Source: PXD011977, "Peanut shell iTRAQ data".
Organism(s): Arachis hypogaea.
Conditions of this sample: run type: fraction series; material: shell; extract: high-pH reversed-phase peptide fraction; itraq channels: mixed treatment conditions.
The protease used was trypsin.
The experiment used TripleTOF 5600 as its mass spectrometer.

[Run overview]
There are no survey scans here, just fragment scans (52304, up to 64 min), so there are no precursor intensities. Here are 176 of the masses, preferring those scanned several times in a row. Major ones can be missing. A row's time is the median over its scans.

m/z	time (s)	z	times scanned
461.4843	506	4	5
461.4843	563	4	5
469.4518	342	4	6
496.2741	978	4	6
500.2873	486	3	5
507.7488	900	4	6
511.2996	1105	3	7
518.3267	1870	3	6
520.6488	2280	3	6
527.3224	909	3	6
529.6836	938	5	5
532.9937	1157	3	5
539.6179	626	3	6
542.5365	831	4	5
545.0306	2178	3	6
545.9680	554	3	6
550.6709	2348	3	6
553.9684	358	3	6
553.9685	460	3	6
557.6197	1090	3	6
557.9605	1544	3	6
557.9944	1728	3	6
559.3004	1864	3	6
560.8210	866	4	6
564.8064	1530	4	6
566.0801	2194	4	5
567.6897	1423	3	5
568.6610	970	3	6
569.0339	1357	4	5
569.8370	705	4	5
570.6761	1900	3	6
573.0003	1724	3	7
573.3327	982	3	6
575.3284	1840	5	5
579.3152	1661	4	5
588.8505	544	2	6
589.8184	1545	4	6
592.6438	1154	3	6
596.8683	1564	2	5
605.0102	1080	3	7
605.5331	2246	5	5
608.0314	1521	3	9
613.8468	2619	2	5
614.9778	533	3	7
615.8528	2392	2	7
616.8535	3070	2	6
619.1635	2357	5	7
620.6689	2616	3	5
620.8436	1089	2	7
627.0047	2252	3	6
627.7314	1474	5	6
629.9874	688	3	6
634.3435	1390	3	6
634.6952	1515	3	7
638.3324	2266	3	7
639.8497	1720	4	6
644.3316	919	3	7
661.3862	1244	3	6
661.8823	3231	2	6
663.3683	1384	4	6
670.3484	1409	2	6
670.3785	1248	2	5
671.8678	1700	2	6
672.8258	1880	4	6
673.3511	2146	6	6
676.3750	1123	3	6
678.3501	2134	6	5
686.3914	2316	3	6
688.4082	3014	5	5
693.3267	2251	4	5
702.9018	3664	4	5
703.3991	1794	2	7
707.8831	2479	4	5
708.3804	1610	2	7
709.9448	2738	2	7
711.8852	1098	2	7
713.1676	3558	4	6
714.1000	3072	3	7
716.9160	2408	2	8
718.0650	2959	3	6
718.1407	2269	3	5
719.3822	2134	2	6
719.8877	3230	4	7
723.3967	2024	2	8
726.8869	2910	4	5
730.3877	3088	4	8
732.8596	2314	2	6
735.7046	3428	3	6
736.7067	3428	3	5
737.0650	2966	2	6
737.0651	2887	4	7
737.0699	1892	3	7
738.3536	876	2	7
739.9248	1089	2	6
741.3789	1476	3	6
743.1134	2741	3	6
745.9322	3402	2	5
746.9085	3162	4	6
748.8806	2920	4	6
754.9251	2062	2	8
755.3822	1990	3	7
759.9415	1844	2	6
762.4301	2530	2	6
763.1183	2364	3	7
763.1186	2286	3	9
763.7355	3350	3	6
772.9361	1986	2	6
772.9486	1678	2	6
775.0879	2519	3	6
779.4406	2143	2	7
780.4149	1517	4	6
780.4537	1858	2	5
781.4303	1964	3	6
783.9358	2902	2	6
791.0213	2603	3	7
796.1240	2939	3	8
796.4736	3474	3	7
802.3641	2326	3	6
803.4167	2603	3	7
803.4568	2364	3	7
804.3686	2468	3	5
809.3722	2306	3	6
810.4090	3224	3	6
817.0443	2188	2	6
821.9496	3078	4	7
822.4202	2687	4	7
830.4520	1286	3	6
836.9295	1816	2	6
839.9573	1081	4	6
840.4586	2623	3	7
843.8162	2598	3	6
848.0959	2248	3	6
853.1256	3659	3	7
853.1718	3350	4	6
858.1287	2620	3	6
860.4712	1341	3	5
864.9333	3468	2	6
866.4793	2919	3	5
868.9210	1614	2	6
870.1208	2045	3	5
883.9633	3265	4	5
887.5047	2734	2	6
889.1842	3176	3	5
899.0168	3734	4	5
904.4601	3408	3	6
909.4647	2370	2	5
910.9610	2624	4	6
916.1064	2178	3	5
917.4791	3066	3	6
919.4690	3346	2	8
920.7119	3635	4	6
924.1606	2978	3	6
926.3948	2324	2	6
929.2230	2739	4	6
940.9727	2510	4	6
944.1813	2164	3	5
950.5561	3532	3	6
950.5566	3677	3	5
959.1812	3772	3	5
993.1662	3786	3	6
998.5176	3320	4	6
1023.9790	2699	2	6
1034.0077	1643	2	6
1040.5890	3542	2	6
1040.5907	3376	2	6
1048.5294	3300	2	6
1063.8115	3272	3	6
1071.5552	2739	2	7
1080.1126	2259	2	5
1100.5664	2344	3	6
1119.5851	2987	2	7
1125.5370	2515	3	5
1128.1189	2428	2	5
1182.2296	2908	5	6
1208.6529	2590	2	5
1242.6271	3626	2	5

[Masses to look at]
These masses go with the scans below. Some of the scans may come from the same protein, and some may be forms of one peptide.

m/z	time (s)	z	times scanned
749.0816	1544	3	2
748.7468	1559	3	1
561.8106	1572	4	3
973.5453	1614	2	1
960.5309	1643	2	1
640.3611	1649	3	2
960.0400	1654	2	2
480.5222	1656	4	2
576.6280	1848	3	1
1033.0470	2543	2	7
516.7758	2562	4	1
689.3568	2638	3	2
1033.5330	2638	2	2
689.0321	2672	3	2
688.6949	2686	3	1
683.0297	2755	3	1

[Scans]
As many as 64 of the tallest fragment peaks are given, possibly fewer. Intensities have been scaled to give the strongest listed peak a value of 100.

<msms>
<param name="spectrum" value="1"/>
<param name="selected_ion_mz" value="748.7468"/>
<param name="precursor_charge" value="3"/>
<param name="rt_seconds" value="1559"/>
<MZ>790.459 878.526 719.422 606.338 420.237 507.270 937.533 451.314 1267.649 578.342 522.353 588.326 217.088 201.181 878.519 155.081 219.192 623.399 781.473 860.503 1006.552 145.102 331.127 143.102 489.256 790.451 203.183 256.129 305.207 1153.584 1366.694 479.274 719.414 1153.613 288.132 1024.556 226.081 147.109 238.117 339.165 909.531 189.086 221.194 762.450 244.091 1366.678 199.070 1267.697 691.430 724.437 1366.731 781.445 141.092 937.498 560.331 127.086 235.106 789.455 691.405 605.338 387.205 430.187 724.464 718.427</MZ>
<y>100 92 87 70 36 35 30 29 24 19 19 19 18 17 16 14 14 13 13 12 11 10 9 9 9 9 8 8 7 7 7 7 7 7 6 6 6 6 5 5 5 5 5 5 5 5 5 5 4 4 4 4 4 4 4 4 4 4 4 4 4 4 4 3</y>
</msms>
ID: (+304.21)-DSVLAFSENVPGTTAK(+304.21) - high, 99%
Protein: Band 7 domain-containing protein (Ahy_B10g105435, A0A444X7Z1)
Annotation:
- 451.314: y1
- 522.353: y2
- 623.399: y3
- 724.437: y4
- 781.473: y5
- 878.526: y6
- 420.237: b1
- 507.270: b2
- 606.338: b3
- 719.422: b4
- 790.459: b5
- 937.533: b6
- 1024.556: b7
- 1153.613: b8
- 1267.649: b9
- 1366.731: b10
- 860.503: y6-H2O
- 489.256: b2-H2O
- 588.326: b3-H2O
- 1006.552: b7-H2O
- 479.274: a2
- 578.342: a3
- 691.430: a4
- 909.531: a6
- 127.086: int PG-CO
- 155.081: int PG
- 226.081: int EN-H2O
- 235.106: int FS
- 238.117: int PGT-H2O
- 244.091: int EN
- 256.129: int PGT
- 331.127: int SEN

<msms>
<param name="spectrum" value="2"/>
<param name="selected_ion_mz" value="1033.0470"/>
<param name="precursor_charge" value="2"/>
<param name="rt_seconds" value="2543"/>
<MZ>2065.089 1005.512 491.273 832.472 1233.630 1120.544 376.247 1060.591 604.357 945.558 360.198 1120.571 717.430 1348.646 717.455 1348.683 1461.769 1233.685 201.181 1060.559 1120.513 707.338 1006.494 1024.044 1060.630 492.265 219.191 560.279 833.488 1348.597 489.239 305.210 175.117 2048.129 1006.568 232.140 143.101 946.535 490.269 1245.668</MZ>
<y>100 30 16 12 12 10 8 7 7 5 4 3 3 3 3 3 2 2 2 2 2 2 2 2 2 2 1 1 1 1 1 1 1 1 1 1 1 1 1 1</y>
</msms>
ID: (+304.21)-ADLLDIN(+0.98)GQIFAEQGR - high, 99%
Protein: Malate dehydrogenase [NADP], chloroplastic (Ahy_B09g098555, A0A444XRL1)
Annotation:
- 175.117: y1
- 232.140: y2
- 360.198: y3
- 489.239: y4
- 560.279: y5
- 707.338: y6
- 1005.512: y9
- 1120.544: y10
- 1233.630: y11
- 1348.646: y12
- 376.247: b1
- 491.273: b2
- 604.357: b3
- 717.455: b4
- 832.472: b5
- 945.558: b6
- 1060.591: b7
- 1245.668: b9
- 1024.044: precursor-H2O++
- 2065.089: precursor
- 305.210: cleaved tag

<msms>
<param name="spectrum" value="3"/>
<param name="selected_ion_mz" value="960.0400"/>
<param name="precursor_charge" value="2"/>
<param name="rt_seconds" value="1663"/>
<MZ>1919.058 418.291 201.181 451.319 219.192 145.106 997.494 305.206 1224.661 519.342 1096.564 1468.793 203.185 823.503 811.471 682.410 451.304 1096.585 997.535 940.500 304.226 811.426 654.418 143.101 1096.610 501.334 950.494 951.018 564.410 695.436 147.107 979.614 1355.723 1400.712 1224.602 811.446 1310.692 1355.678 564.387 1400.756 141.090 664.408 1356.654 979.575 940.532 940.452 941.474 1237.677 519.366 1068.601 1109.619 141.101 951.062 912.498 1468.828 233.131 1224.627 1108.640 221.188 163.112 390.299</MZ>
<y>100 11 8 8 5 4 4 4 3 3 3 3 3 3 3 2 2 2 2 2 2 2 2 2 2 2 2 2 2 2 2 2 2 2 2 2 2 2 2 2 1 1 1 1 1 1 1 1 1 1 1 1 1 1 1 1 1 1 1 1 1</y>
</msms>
ID: (+304.21)-LTYEEGVQMLK(+304.21) - high, 99%
Protein: aspartate--tRNA ligase (Ahy_A06g030553, A0A445CWQ9)
Annotation:
- 451.319: y1
- 564.410: y2
- 695.436: y3
- 823.503: y4
- 979.575: y6
- 1108.640: y7
- 1237.677: y8
- 1400.756: y9
- 418.291: b1
- 519.342: b2
- 682.410: b3
- 811.446: b4
- 940.500: b5
- 1096.585: b7
- 1224.627: b8
- 1355.678: b9
- 1468.793: b10
- 501.334: b2-H2O
- 664.408: b3-H2O
- 390.299: a1
- 654.418: a3
- 912.498: a5
- 951.018: precursor-H2O++

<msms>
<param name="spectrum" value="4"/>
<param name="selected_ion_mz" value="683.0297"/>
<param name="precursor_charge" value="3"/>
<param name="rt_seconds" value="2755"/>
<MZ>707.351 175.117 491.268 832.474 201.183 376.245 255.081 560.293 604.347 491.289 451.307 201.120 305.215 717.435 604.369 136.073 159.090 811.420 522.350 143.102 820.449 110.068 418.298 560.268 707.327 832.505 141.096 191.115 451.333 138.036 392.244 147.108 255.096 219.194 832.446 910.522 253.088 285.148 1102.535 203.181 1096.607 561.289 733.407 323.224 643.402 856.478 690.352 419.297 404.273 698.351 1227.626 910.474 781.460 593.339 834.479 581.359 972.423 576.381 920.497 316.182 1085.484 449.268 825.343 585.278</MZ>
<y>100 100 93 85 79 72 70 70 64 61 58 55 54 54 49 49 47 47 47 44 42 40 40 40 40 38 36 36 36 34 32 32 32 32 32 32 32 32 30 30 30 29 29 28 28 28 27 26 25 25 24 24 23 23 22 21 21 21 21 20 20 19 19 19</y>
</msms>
ID: (+304.21)-ADLLDIN(-17.03)GQIFAEQGR - very low, 35%; or (+304.21)-ADLLDINGQ(-17.03)IFAEQGR - very low, 35%
Too few site-determining ions to place the modification firmly.
Protein: Malate dehydrogenase [NADP], chloroplastic (Ahy_B09g098555, A0A444XRL1), if the peptide is right
Annotation for the leading candidate:
- 175.117: y1
- 560.268: y5
- 707.351: y6
- 1102.535: y10
- 376.245: b1
- 491.268: b2
- 604.369: b3
- 717.435: b4
- 832.474: b5
- 1227.626: b9
- 1085.484: y10-NH3

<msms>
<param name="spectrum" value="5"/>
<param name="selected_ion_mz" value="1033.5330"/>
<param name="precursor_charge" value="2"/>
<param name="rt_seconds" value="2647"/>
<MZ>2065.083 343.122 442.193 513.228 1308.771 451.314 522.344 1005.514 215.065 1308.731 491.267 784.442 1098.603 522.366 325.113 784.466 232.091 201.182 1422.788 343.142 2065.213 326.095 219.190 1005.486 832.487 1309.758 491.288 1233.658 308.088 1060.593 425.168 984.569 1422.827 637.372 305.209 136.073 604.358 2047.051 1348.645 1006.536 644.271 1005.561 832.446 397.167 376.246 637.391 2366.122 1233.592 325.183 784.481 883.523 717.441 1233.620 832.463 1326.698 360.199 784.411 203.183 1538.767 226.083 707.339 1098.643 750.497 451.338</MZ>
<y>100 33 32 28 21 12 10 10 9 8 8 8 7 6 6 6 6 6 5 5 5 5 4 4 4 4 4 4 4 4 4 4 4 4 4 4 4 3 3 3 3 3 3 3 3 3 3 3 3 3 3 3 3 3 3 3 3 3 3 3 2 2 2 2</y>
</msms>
ID: (+304.21)-ADLLDIN(+0.98)GQIFAEQGR isolated at M+1 - low, 60%
Protein: Malate dehydrogenase [NADP], chloroplastic (Ahy_B09g098555, A0A444XRL1), if the peptide is right
Annotation:
- 360.199: y3
- 707.339: y6
- 1005.514: y9
- 1233.620: y11
- 1348.645: y12
- 376.246: b1
- 491.267: b2
- 604.358: b3
- 717.441: b4
- 832.463: b5
- 1060.593: b7
- 2065.083: precursor
- 305.209: cleaved tag

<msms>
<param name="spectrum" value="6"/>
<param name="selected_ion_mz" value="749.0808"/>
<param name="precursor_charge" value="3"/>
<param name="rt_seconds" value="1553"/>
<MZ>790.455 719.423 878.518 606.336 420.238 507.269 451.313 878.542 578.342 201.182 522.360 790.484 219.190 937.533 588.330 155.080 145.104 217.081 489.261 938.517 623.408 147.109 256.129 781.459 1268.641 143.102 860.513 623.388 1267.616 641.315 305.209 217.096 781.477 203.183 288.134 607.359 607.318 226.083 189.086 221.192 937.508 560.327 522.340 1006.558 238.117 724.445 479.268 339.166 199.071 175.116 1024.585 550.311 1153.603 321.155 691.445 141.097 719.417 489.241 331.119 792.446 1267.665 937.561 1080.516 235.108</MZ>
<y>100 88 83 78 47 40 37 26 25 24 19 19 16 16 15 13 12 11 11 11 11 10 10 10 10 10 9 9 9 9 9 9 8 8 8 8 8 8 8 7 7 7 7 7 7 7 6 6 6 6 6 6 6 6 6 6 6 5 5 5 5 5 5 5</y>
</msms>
ID: (+304.21)-DSVLAFSENVPGTTAK(+304.21) isolated at M+1 - fairly high, 85%; or (+304.21)-DSVLAFSEN(+0.98)VPGTTAK(+304.21) - very low, 10%
Deamidation and a 13C precursor both add about 1 Da.
Protein: Band 7 domain-containing protein (Ahy_B10g105435, A0A444X7Z1)
Annotation for the leading candidate:
- 451.313: y1
- 522.360: y2
- 623.408: y3
- 724.445: y4
- 781.477: y5
- 878.518: y6
- 420.238: b1
- 507.269: b2
- 606.336: b3
- 719.423: b4
- 790.455: b5
- 937.533: b6
- 1153.603: b8
- 1267.665: b9
- 860.513: y6-H2O
- 489.261: b2-H2O
- 588.330: b3-H2O
- 1006.558: b7-H2O
- 479.268: a2
- 578.342: a3
- 155.080: int PG
- 189.086: int SE-CO
- 199.071: int SE-H2O
- 217.081: int SE
- 217.096: int FS-H2O
- 235.108: int FS
- 238.117: int PGT-H2O
- 256.129: int PGT

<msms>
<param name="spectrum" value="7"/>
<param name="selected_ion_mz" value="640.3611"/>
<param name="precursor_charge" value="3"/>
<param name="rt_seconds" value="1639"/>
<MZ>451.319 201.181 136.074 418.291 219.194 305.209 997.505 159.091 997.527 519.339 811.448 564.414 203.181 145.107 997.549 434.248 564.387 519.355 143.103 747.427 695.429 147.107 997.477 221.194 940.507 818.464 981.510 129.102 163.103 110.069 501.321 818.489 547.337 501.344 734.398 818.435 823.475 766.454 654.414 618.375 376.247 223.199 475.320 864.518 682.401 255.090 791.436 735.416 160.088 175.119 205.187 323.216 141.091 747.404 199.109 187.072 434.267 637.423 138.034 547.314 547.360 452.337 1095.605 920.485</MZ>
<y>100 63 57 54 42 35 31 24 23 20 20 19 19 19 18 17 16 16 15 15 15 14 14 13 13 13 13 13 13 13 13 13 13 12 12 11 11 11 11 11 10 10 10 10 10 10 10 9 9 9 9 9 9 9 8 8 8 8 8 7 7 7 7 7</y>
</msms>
The same neutral mass as scan 3, in a different charge state and at about the same time. The peaks in common include scan 3's b1, b2, b3, b4, b5, y1 and y3.
ID: (+304.21)-LTYEEGVQMLK(+304.21) - high, 99%
Protein: aspartate--tRNA ligase (Ahy_A06g030553, A0A445CWQ9)
Annotation:
- 451.319: y1
- 564.387: y2
- 695.429: y3
- 418.291: b1
- 519.339: b2
- 682.401: b3
- 811.448: b4
- 940.507: b5
- 997.505: b6
- 547.360: y2-NH3
- 501.321: b2-H2O
- 654.414: a3
- 136.074: Y immonium
- 305.209: cleaved tag

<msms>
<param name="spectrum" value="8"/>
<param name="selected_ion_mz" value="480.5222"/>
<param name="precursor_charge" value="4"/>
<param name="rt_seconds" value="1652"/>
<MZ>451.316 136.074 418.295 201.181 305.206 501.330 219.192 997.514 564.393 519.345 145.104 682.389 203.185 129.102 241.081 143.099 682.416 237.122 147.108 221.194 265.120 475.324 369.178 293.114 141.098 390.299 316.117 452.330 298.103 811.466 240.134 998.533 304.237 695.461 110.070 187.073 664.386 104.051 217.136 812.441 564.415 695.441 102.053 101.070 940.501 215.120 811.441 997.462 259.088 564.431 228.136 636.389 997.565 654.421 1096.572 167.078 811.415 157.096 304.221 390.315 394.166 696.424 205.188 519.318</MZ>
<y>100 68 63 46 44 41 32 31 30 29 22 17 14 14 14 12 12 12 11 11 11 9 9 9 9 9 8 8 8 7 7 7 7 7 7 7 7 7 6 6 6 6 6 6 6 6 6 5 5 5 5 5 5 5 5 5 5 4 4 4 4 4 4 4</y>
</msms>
The same neutral mass as scan 7, in a different charge state and at about the same time. Shared peaks include that scan's b2, b3, b4, b5, b6, y1, y2 and y3.
ID: (+304.21)-LTYEEGVQMLK(+304.21) - high, 99%
Protein: aspartate--tRNA ligase (Ahy_A06g030553, A0A445CWQ9)
Annotation:
- 451.316: y1
- 564.393: y2
- 695.441: y3
- 418.295: b1
- 519.345: b2
- 682.416: b3
- 811.441: b4
- 940.501: b5
- 997.514: b6
- 1096.572: b7
- 501.330: b2-H2O
- 664.386: b3-H2O
- 390.299: a1
- 654.421: a3
- 129.102: int GV-CO
- 157.096: int GV
- 187.073: int EG
- 237.122: int TY-CO
- 265.120: int TY
- 293.114: int YE
- 101.070: Q immonium
- 102.053: E immonium
- 104.051: M immonium
- 136.074: Y immonium

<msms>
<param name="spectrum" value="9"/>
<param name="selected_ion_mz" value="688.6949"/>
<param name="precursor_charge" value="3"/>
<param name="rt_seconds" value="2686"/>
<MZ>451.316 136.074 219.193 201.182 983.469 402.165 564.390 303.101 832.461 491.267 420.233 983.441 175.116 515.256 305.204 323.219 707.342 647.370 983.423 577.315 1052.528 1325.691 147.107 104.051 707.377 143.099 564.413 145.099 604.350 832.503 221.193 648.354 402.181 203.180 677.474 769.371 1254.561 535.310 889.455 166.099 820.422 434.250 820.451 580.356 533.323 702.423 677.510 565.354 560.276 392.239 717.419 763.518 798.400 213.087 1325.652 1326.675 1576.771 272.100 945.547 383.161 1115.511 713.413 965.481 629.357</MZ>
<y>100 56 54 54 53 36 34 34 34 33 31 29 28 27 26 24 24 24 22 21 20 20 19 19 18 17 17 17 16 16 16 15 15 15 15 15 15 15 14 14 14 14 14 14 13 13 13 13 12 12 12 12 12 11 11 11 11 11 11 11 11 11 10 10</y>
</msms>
Relative to scan 2, the neutral mass is about 1.02 Da lighter. Shared peaks include scan 2's b2, b3, b5, b6, y1, y5 and y6.
ID: (+304.21)-ADLLDINGQIFAEQGR - fairly high, 90%
Protein: Malate dehydrogenase [NADP], chloroplastic (Ahy_B09g098555, A0A444XRL1)
Annotation:
- 175.116: y1
- 560.276: y5
- 707.342: y6
- 820.422: y7
- 491.267: b2
- 604.350: b3
- 832.461: b5
- 945.547: b6

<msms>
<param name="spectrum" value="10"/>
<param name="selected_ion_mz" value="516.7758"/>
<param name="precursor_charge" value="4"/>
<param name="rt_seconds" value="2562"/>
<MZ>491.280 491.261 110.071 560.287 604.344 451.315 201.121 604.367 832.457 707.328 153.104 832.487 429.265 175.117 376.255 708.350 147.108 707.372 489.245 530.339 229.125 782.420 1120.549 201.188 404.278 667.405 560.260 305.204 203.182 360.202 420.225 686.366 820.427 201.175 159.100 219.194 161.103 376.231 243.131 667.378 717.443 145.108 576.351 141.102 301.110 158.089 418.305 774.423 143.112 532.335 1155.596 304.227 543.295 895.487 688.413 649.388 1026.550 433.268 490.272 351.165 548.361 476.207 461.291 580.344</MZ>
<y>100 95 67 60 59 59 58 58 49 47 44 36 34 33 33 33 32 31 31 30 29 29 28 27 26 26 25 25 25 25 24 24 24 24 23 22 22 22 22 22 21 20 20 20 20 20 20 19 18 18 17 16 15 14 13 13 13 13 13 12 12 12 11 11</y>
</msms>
Same neutral mass as scan 9, at another charge, but 2 min earlier. The peaks in common include scan 9's b5, y1, y5 and y7.
ID: (+304.21)-ADLLDINGQIFAEQGR - high, 99%
Protein: Malate dehydrogenase [NADP], chloroplastic (Ahy_B09g098555, A0A444XRL1)
Annotation:
- 175.117: y1
- 360.202: y3
- 489.245: y4
- 560.287: y5
- 820.427: y7
- 376.255: b1
- 491.280: b2
- 604.367: b3
- 717.443: b4
- 832.457: b5

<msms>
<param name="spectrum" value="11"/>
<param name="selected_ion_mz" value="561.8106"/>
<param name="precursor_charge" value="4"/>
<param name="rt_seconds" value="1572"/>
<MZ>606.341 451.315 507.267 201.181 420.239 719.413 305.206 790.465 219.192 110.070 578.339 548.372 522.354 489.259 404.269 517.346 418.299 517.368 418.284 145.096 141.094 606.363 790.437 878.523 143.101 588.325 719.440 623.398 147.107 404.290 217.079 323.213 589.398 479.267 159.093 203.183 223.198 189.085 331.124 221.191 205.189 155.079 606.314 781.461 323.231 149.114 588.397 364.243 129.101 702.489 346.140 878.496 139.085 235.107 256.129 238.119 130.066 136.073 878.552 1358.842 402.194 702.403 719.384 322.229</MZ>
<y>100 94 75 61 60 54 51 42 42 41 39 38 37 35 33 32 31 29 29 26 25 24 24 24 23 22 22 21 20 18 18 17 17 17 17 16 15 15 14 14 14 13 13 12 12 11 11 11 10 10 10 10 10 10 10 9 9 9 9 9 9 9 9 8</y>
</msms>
Same neutral mass as scan 1, at another charge and at about the same time. The peaks in common include scan 1's b3, b4, b5, y1, y2, y3, y5 and y6.
ID: (+304.21)-DSVLAFSENVPGTTAK(+304.21) - high, 99%
Protein: Band 7 domain-containing protein (Ahy_B10g105435, A0A444X7Z1)
Annotation:
- 451.315: y1
- 522.354: y2
- 623.398: y3
- 781.461: y5
- 878.523: y6
- 420.239: b1
- 507.267: b2
- 606.341: b3
- 719.413: b4
- 790.465: b5
- 719.384: y11-NH3++
- 489.259: b2-H2O
- 588.325: b3-H2O
- 578.339: a3
- 238.119: int PGT-H2O
- 256.129: int PGT
- 331.124: int SEN

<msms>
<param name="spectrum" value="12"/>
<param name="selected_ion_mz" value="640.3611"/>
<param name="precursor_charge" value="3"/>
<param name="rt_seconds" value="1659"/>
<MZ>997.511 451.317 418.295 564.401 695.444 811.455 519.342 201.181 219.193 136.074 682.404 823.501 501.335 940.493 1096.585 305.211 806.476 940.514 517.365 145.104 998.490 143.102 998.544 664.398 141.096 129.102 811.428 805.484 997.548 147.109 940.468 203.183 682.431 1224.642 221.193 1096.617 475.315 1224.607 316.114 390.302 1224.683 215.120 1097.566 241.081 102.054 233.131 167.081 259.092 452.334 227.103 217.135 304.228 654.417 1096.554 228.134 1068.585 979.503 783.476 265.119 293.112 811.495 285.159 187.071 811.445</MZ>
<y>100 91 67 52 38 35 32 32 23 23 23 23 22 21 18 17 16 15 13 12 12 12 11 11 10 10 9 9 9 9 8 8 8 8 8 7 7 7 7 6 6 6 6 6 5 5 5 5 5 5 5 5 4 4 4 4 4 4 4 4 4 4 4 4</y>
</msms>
Same precursor as scan 7 and at about the same time. Shared peaks include that scan's b2, b3, b4, b5, b6, y1, y2 and y3.
ID: (+304.21)-LTYEEGVQMLK(+304.21) - high, 99%
Protein: aspartate--tRNA ligase (Ahy_A06g030553, A0A445CWQ9)
Annotation:
- 451.317: y1
- 564.401: y2
- 695.444: y3
- 823.501: y4
- 418.295: b1
- 519.342: b2
- 682.404: b3
- 811.455: b4
- 940.493: b5
- 997.511: b6
- 1096.585: b7
- 1224.642: b8
- 806.476: y4-NH3
- 501.335: b2-H2O
- 664.398: b3-H2O
- 979.503: b6-H2O
- 390.302: a1
- 654.417: a3
- 1068.585: a7
- 187.071: int EG
- 228.134: int VQ
- 241.081: int EE-H2O
- 259.092: int EE
- 265.119: int TY
- 293.112: int YE
- 316.114: int EEG
- 102.054: E immonium
- 136.074: Y immonium
- 305.211: cleaved tag

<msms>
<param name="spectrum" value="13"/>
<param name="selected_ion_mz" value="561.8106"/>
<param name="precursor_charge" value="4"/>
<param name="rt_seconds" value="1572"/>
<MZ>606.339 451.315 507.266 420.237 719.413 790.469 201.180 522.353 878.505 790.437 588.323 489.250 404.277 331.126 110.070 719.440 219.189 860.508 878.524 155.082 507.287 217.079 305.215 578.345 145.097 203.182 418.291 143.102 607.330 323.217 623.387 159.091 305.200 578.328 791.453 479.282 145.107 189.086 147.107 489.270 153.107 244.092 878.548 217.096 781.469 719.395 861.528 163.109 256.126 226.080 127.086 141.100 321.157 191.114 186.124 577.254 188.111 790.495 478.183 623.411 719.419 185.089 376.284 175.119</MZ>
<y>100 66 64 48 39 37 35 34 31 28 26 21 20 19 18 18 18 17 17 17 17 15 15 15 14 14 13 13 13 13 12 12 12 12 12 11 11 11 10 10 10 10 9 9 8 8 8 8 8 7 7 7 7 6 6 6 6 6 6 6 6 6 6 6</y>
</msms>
The same precursor as scan 11 and at about the same time. Recurring here: scan 11's b3, b4, b5, y1, y2, y3, y5 and y6.
ID: (+304.21)-DSVLAFSENVPGTTAK(+304.21) - high, 99%
Protein: Band 7 domain-containing protein (Ahy_B10g105435, A0A444X7Z1)
Annotation:
- 451.315: y1
- 522.353: y2
- 623.411: y3
- 781.469: y5
- 878.524: y6
- 420.237: b1
- 507.266: b2
- 606.339: b3
- 719.419: b4
- 790.469: b5
- 860.508: y6-H2O
- 588.323: b3-H2O
- 479.282: a2
- 578.345: a3
- 127.086: int PG-CO
- 155.082: int PG
- 189.086: int SE-CO
- 217.079: int SE
- 226.080: int EN-H2O
- 244.092: int EN
- 256.126: int PGT

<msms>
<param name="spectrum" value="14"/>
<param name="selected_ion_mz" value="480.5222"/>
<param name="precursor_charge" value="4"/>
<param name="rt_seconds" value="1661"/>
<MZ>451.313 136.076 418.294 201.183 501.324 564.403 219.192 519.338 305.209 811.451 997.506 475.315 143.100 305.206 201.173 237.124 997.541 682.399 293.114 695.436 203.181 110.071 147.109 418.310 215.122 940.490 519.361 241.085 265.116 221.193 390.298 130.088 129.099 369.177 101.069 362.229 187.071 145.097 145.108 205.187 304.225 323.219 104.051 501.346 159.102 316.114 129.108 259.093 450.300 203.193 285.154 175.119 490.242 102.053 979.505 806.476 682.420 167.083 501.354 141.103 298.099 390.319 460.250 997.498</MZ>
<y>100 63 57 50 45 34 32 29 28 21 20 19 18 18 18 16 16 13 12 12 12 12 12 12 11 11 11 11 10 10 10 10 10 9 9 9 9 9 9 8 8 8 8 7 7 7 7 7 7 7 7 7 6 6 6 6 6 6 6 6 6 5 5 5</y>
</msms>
The same precursor as scan 8 and at about the same time. Recurring here: that scan's b1, b2, b4, b5, b6, y1, y2 and y3.
ID: (+304.21)-LTYEEGVQMLK(+304.21) - high, 99%
Protein: aspartate--tRNA ligase (Ahy_A06g030553, A0A445CWQ9)
Annotation:
- 451.313: y1
- 564.403: y2
- 695.436: y3
- 418.294: b1
- 519.338: b2
- 682.399: b3
- 811.451: b4
- 940.490: b5
- 997.506: b6
- 806.476: y4-NH3
- 501.324: b2-H2O
- 979.505: b6-H2O
- 390.298: a1
- 187.071: int EG
- 259.093: int EE
- 265.116: int TY
- 285.154: int GVQ
- 298.099: int EEG-H2O
- 316.114: int EEG
- 101.069: Q immonium
- 102.053: E immonium
- 104.051: M immonium
- 136.076: Y immonium
- 305.209: cleaved tag

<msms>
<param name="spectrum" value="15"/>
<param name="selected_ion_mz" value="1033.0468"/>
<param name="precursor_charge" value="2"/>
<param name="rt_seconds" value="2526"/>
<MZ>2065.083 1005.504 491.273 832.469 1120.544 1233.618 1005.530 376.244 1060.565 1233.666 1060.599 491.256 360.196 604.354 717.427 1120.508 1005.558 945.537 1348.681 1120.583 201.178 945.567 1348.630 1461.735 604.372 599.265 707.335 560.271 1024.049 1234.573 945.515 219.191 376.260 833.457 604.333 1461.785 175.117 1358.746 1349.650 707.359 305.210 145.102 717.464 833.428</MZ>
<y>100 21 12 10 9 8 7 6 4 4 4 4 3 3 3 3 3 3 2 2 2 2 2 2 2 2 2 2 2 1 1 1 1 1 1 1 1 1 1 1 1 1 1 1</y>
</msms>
The same precursor as scan 2 and at about the same time. Shared peaks include that scan's y1, y3, y5, y6, y9, y10, y11 and y12.
ID: (+304.21)-ADLLDIN(+0.98)GQIFAEQGR - high, 99%
Protein: Malate dehydrogenase [NADP], chloroplastic (Ahy_B09g098555, A0A444XRL1)
Annotation:
- 175.117: y1
- 360.196: y3
- 560.271: y5
- 707.335: y6
- 1005.504: y9
- 1120.544: y10
- 1233.618: y11
- 1348.630: y12
- 1461.735: y13
- 376.244: b1
- 491.273: b2
- 604.354: b3
- 717.427: b4
- 832.469: b5
- 945.567: b6
- 1060.599: b7
- 1358.746: b10
- 1024.049: precursor-H2O++
- 2065.083: precursor
- 305.210: cleaved tag

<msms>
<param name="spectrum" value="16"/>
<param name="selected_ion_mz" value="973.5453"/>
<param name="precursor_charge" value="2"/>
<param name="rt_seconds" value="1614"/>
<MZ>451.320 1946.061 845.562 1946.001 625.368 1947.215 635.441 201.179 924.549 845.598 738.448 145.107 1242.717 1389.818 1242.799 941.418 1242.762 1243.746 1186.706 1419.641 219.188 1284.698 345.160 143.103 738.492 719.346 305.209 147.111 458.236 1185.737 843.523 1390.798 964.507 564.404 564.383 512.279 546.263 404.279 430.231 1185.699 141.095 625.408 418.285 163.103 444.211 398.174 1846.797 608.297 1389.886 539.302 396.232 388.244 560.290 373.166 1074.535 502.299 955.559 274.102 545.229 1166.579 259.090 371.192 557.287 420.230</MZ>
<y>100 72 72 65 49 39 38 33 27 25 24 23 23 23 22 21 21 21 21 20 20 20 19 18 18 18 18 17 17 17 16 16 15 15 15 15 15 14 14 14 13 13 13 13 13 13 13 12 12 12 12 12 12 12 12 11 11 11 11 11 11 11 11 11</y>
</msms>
ID: LASGEVFGPDQPIALK(+304.21) - fairly high, 90%
Protein: Malate dehydrogenase [NADP], chloroplastic (Ahy_B09g098555, A0A444XRL1)
Annotation:
- 451.320: y1
- 564.404: y2
- 635.441: y3
- 845.562: y5
- 1185.699: y8
- 1242.717: y9
- 1389.818: y10
- 557.287: b6
- 274.102: int SGE
- 305.209: cleaved tag

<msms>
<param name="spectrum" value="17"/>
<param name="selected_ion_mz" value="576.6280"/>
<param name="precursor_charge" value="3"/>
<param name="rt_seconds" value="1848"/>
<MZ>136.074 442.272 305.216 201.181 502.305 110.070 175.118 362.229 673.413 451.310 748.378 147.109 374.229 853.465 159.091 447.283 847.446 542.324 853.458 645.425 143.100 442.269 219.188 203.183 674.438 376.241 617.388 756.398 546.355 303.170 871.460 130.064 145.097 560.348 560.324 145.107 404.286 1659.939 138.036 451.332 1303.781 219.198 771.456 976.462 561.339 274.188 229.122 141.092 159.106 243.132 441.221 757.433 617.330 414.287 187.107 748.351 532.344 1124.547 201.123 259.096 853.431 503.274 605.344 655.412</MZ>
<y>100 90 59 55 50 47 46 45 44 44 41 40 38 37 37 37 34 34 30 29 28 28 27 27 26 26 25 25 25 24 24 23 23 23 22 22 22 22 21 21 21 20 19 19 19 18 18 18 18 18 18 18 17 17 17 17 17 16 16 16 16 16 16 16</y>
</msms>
ID: (+304.21)-HYFEVMDIVDR - high, 99%
Protein: aspartate--tRNA ligase (Ahy_A06g030553, A0A445CWQ9)
Annotation:
- 175.118: y1
- 502.305: y4
- 617.330: y5
- 748.378: y6
- 847.446: y7
- 976.462: y8
- 442.272: b1
- 605.344: b2
- 303.170: b2++
- 441.221: b4++
- 110.070: H immonium
- 136.074: Y immonium
- 305.216: cleaved tag

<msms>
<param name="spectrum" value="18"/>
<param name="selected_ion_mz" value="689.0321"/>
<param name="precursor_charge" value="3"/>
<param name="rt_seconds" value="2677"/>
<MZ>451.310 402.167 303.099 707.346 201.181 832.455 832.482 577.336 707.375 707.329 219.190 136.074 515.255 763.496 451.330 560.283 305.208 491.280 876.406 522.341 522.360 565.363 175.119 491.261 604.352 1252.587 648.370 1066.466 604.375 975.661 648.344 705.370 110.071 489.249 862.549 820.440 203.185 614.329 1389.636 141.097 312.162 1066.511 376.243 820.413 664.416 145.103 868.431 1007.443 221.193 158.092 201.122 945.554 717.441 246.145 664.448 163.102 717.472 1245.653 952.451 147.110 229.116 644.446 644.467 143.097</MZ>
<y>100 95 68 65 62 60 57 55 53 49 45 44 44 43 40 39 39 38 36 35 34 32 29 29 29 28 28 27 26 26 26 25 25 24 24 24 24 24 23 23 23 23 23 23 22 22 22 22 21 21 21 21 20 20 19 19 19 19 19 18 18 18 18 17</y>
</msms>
The same neutral mass as scan 15, in a different charge state, but 3 min later. Shared peaks include that scan's b2, b3, b4, b5, b6, y1, y5 and y6.
ID: (+304.21)-ADLLDIN(+0.98)GQIFAEQGR - fairly high, 85%; or (+304.21)-ADLLDINGQ(+0.98)IFAEQGR - very low, 10%
Too few site-determining ions to place the modification firmly.
Protein: Malate dehydrogenase [NADP], chloroplastic (Ahy_B09g098555, A0A444XRL1)
Annotation for the leading candidate:
- 175.119: y1
- 489.249: y4
- 560.283: y5
- 707.346: y6
- 820.440: y7
- 376.243: b1
- 491.280: b2
- 604.352: b3
- 717.441: b4
- 832.482: b5
- 945.554: b6
- 1245.653: b9
- 158.092: y1-NH3

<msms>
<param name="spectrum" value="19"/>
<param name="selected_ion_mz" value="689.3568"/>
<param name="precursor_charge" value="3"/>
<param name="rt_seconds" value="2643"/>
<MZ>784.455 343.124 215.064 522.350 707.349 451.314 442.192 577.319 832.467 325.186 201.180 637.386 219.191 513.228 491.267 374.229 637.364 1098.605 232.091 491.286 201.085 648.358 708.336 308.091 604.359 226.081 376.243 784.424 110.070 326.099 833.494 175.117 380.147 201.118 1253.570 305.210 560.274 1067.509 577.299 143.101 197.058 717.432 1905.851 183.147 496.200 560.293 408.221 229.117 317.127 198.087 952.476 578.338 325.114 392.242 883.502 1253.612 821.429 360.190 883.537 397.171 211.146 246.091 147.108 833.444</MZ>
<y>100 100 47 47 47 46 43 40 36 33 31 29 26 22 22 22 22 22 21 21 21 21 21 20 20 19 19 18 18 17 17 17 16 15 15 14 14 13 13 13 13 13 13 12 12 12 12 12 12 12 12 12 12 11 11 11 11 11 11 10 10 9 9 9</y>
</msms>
ID: (+304.21)-ADLLDIN(+0.98)GQIFAEQGR isolated at M+1 - low, 40%; or (+304.21)-ADLLDIN(+0.98)GQ(+0.98)IFAEQGR - very low, 35%
Deamidation and a 13C precursor both add about 1 Da.
Protein: Malate dehydrogenase [NADP], chloroplastic (Ahy_B09g098555, A0A444XRL1), if the peptide is right
Annotation for the leading candidate:
- 175.117: y1
- 360.190: y3
- 560.274: y5
- 707.349: y6
- 376.243: b1
- 491.286: b2
- 604.359: b3
- 717.432: b4
- 832.467: b5
- 305.210: cleaved tag

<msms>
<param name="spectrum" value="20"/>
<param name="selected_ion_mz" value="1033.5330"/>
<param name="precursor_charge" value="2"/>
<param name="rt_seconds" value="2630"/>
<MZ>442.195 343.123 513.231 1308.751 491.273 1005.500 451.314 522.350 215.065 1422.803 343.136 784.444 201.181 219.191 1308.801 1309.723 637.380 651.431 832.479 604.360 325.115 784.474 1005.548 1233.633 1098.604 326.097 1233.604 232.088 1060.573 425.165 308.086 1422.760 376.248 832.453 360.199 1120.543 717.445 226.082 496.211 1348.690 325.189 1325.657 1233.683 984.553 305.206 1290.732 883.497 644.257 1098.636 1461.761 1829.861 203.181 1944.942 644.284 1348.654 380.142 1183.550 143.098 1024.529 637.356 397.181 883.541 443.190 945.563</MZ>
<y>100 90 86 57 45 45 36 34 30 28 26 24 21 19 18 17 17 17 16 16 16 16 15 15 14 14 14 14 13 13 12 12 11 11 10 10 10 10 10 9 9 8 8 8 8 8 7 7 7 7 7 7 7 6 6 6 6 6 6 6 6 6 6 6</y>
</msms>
ID: (+304.21)-ADLLDIN(+0.98)GQIFAEQGR isolated at M+1 - medium, 75%
Protein: Malate dehydrogenase [NADP], chloroplastic (Ahy_B09g098555, A0A444XRL1), if the peptide is right
Annotation:
- 360.199: y3
- 1005.500: y9
- 1120.543: y10
- 1233.633: y11
- 1348.654: y12
- 1461.761: y13
- 376.248: b1
- 491.273: b2
- 604.360: b3
- 717.445: b4
- 832.479: b5
- 945.563: b6
- 1060.573: b7
- 1024.529: precursor-NH3++

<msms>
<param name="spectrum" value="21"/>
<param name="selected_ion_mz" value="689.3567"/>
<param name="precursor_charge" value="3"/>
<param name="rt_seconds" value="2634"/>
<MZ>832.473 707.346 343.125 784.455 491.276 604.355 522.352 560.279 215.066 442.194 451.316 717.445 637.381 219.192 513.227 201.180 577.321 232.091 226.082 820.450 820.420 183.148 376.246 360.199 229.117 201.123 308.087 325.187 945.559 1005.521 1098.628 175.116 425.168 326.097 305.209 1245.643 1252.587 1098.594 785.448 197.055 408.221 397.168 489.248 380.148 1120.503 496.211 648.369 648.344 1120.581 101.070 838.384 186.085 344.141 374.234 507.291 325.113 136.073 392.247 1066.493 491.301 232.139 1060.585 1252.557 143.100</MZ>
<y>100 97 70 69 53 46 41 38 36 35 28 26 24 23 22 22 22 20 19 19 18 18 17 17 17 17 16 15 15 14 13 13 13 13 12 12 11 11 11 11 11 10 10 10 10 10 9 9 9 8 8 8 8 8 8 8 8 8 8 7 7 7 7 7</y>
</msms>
ID: (+304.21)-ADLLDIN(+0.98)GQIFAEQGR isolated at M+1 - fairly high, 85%
Protein: Malate dehydrogenase [NADP], chloroplastic (Ahy_B09g098555, A0A444XRL1)
Annotation:
- 175.116: y1
- 232.139: y2
- 360.199: y3
- 489.248: y4
- 560.279: y5
- 707.346: y6
- 820.420: y7
- 1005.521: y9
- 376.246: b1
- 491.276: b2
- 604.355: b3
- 717.445: b4
- 832.473: b5
- 945.559: b6
- 1060.585: b7
- 1245.643: b9
- 101.070: Q immonium

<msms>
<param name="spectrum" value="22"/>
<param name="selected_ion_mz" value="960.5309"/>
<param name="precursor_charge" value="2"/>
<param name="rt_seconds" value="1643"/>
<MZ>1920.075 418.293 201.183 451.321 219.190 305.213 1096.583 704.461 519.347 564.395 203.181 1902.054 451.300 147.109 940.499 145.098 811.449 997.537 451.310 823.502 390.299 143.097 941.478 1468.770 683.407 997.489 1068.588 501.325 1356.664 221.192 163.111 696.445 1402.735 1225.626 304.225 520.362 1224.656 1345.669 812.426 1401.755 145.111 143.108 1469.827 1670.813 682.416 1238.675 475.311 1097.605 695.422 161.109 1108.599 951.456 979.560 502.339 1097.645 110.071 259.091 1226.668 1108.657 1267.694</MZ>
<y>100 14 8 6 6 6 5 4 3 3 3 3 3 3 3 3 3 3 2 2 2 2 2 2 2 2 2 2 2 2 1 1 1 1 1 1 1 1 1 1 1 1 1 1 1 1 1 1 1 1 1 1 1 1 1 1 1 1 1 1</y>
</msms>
Against scan 3, the neutral mass is about 0.98 Da heavier. Recurring here: scan 3's b1, b2, b3, b4, b5, b7 and y1. Shifted by that mass: that scan's b8 to 1225.626, b9 to 1356.664, y8 to 1238.675.
ID: (+304.21)-LTYEEGVQ(+0.98)MLK(+304.21) - medium, 65%; or (+304.21)-LTYEEGVQMLK(+304.21) isolated at M+1 - very low, 30%
Deamidation and a 13C precursor both add about 1 Da.
Protein: aspartate--tRNA ligase (Ahy_A06g030553, A0A445CWQ9)
Annotation for the leading candidate:
- 451.321: y1
- 564.395: y2
- 1238.675: y8
- 418.293: b1
- 519.347: b2
- 682.416: b3
- 811.449: b4
- 940.499: b5
- 1096.583: b7
- 1225.626: b8
- 1356.664: b9
- 501.325: b2-H2O
- 390.299: a1
- 1068.588: a7
- 305.213: cleaved tag

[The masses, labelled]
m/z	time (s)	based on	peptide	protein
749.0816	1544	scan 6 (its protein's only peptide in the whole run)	(+304.21)-DSVLAFSENVPGTTAK(+304.21) isolated at M+1	Band 7 domain-containing protein (A0A444X7Z1) (rests on one peptide)
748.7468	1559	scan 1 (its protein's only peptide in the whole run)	(+304.21)-DSVLAFSENVPGTTAK(+304.21)	Band 7 domain-containing protein (A0A444X7Z1) (rests on one peptide)
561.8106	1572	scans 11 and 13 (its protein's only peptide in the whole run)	(+304.21)-DSVLAFSENVPGTTAK(+304.21)	Band 7 domain-containing protein (A0A444X7Z1) (rests on one peptide)
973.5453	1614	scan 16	LASGEVFGPDQPIALK(+304.21)	Malate dehydrogenase [NADP], chloroplastic (A0A444XRL1)
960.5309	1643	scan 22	(+304.21)-LTYEEGVQ(+0.98)MLK(+304.21) (uncertain)	aspartate--tRNA ligase (A0A445CWQ9)
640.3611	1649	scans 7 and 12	(+304.21)-LTYEEGVQMLK(+304.21)	aspartate--tRNA ligase (A0A445CWQ9)
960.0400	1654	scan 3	(+304.21)-LTYEEGVQMLK(+304.21)	aspartate--tRNA ligase (A0A445CWQ9)
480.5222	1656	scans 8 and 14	(+304.21)-LTYEEGVQMLK(+304.21)	aspartate--tRNA ligase (A0A445CWQ9)
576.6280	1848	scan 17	(+304.21)-HYFEVMDIVDR	aspartate--tRNA ligase (A0A445CWQ9)
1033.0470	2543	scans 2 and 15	(+304.21)-ADLLDIN(+0.98)GQIFAEQGR	Malate dehydrogenase [NADP], chloroplastic (A0A444XRL1)
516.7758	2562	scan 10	(+304.21)-ADLLDINGQIFAEQGR	Malate dehydrogenase [NADP], chloroplastic (A0A444XRL1)
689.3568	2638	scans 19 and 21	(+304.21)-ADLLDIN(+0.98)GQIFAEQGR isolated at M+1	Malate dehydrogenase [NADP], chloroplastic (A0A444XRL1)
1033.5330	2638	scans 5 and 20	(+304.21)-ADLLDIN(+0.98)GQIFAEQGR isolated at M+1 (uncertain)	Malate dehydrogenase [NADP], chloroplastic (A0A444XRL1), if the peptide is right
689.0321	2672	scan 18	(+304.21)-ADLLDIN(+0.98)GQIFAEQGR (site uncertain)	Malate dehydrogenase [NADP], chloroplastic (A0A444XRL1)
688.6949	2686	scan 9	(+304.21)-ADLLDINGQIFAEQGR	Malate dehydrogenase [NADP], chloroplastic (A0A444XRL1)
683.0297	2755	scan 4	(+304.21)-ADLLDIN(-17.03)GQIFAEQGR (only a guess)	Malate dehydrogenase [NADP], chloroplastic (A0A444XRL1), if the peptide is right

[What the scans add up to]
- Scans 2, 9, 10, 15, 16, 18 and 21: 2 peptides of Malate dehydrogenase [NADP], chloroplastic (Ahy_B09g098555, A0A444XRL1). These scans cover residues 114-129 and 189-204 of its 439 residues. Scans 4, 5, 19 and 20 may belong here too.
- Scans 3, 7, 8, 12, 14, 17 and 22: 2 peptides of aspartate--tRNA ligase (Ahy_A06g030553, A0A445CWQ9). These scans cover residues 343-353 and 391-401 of its 546 residues.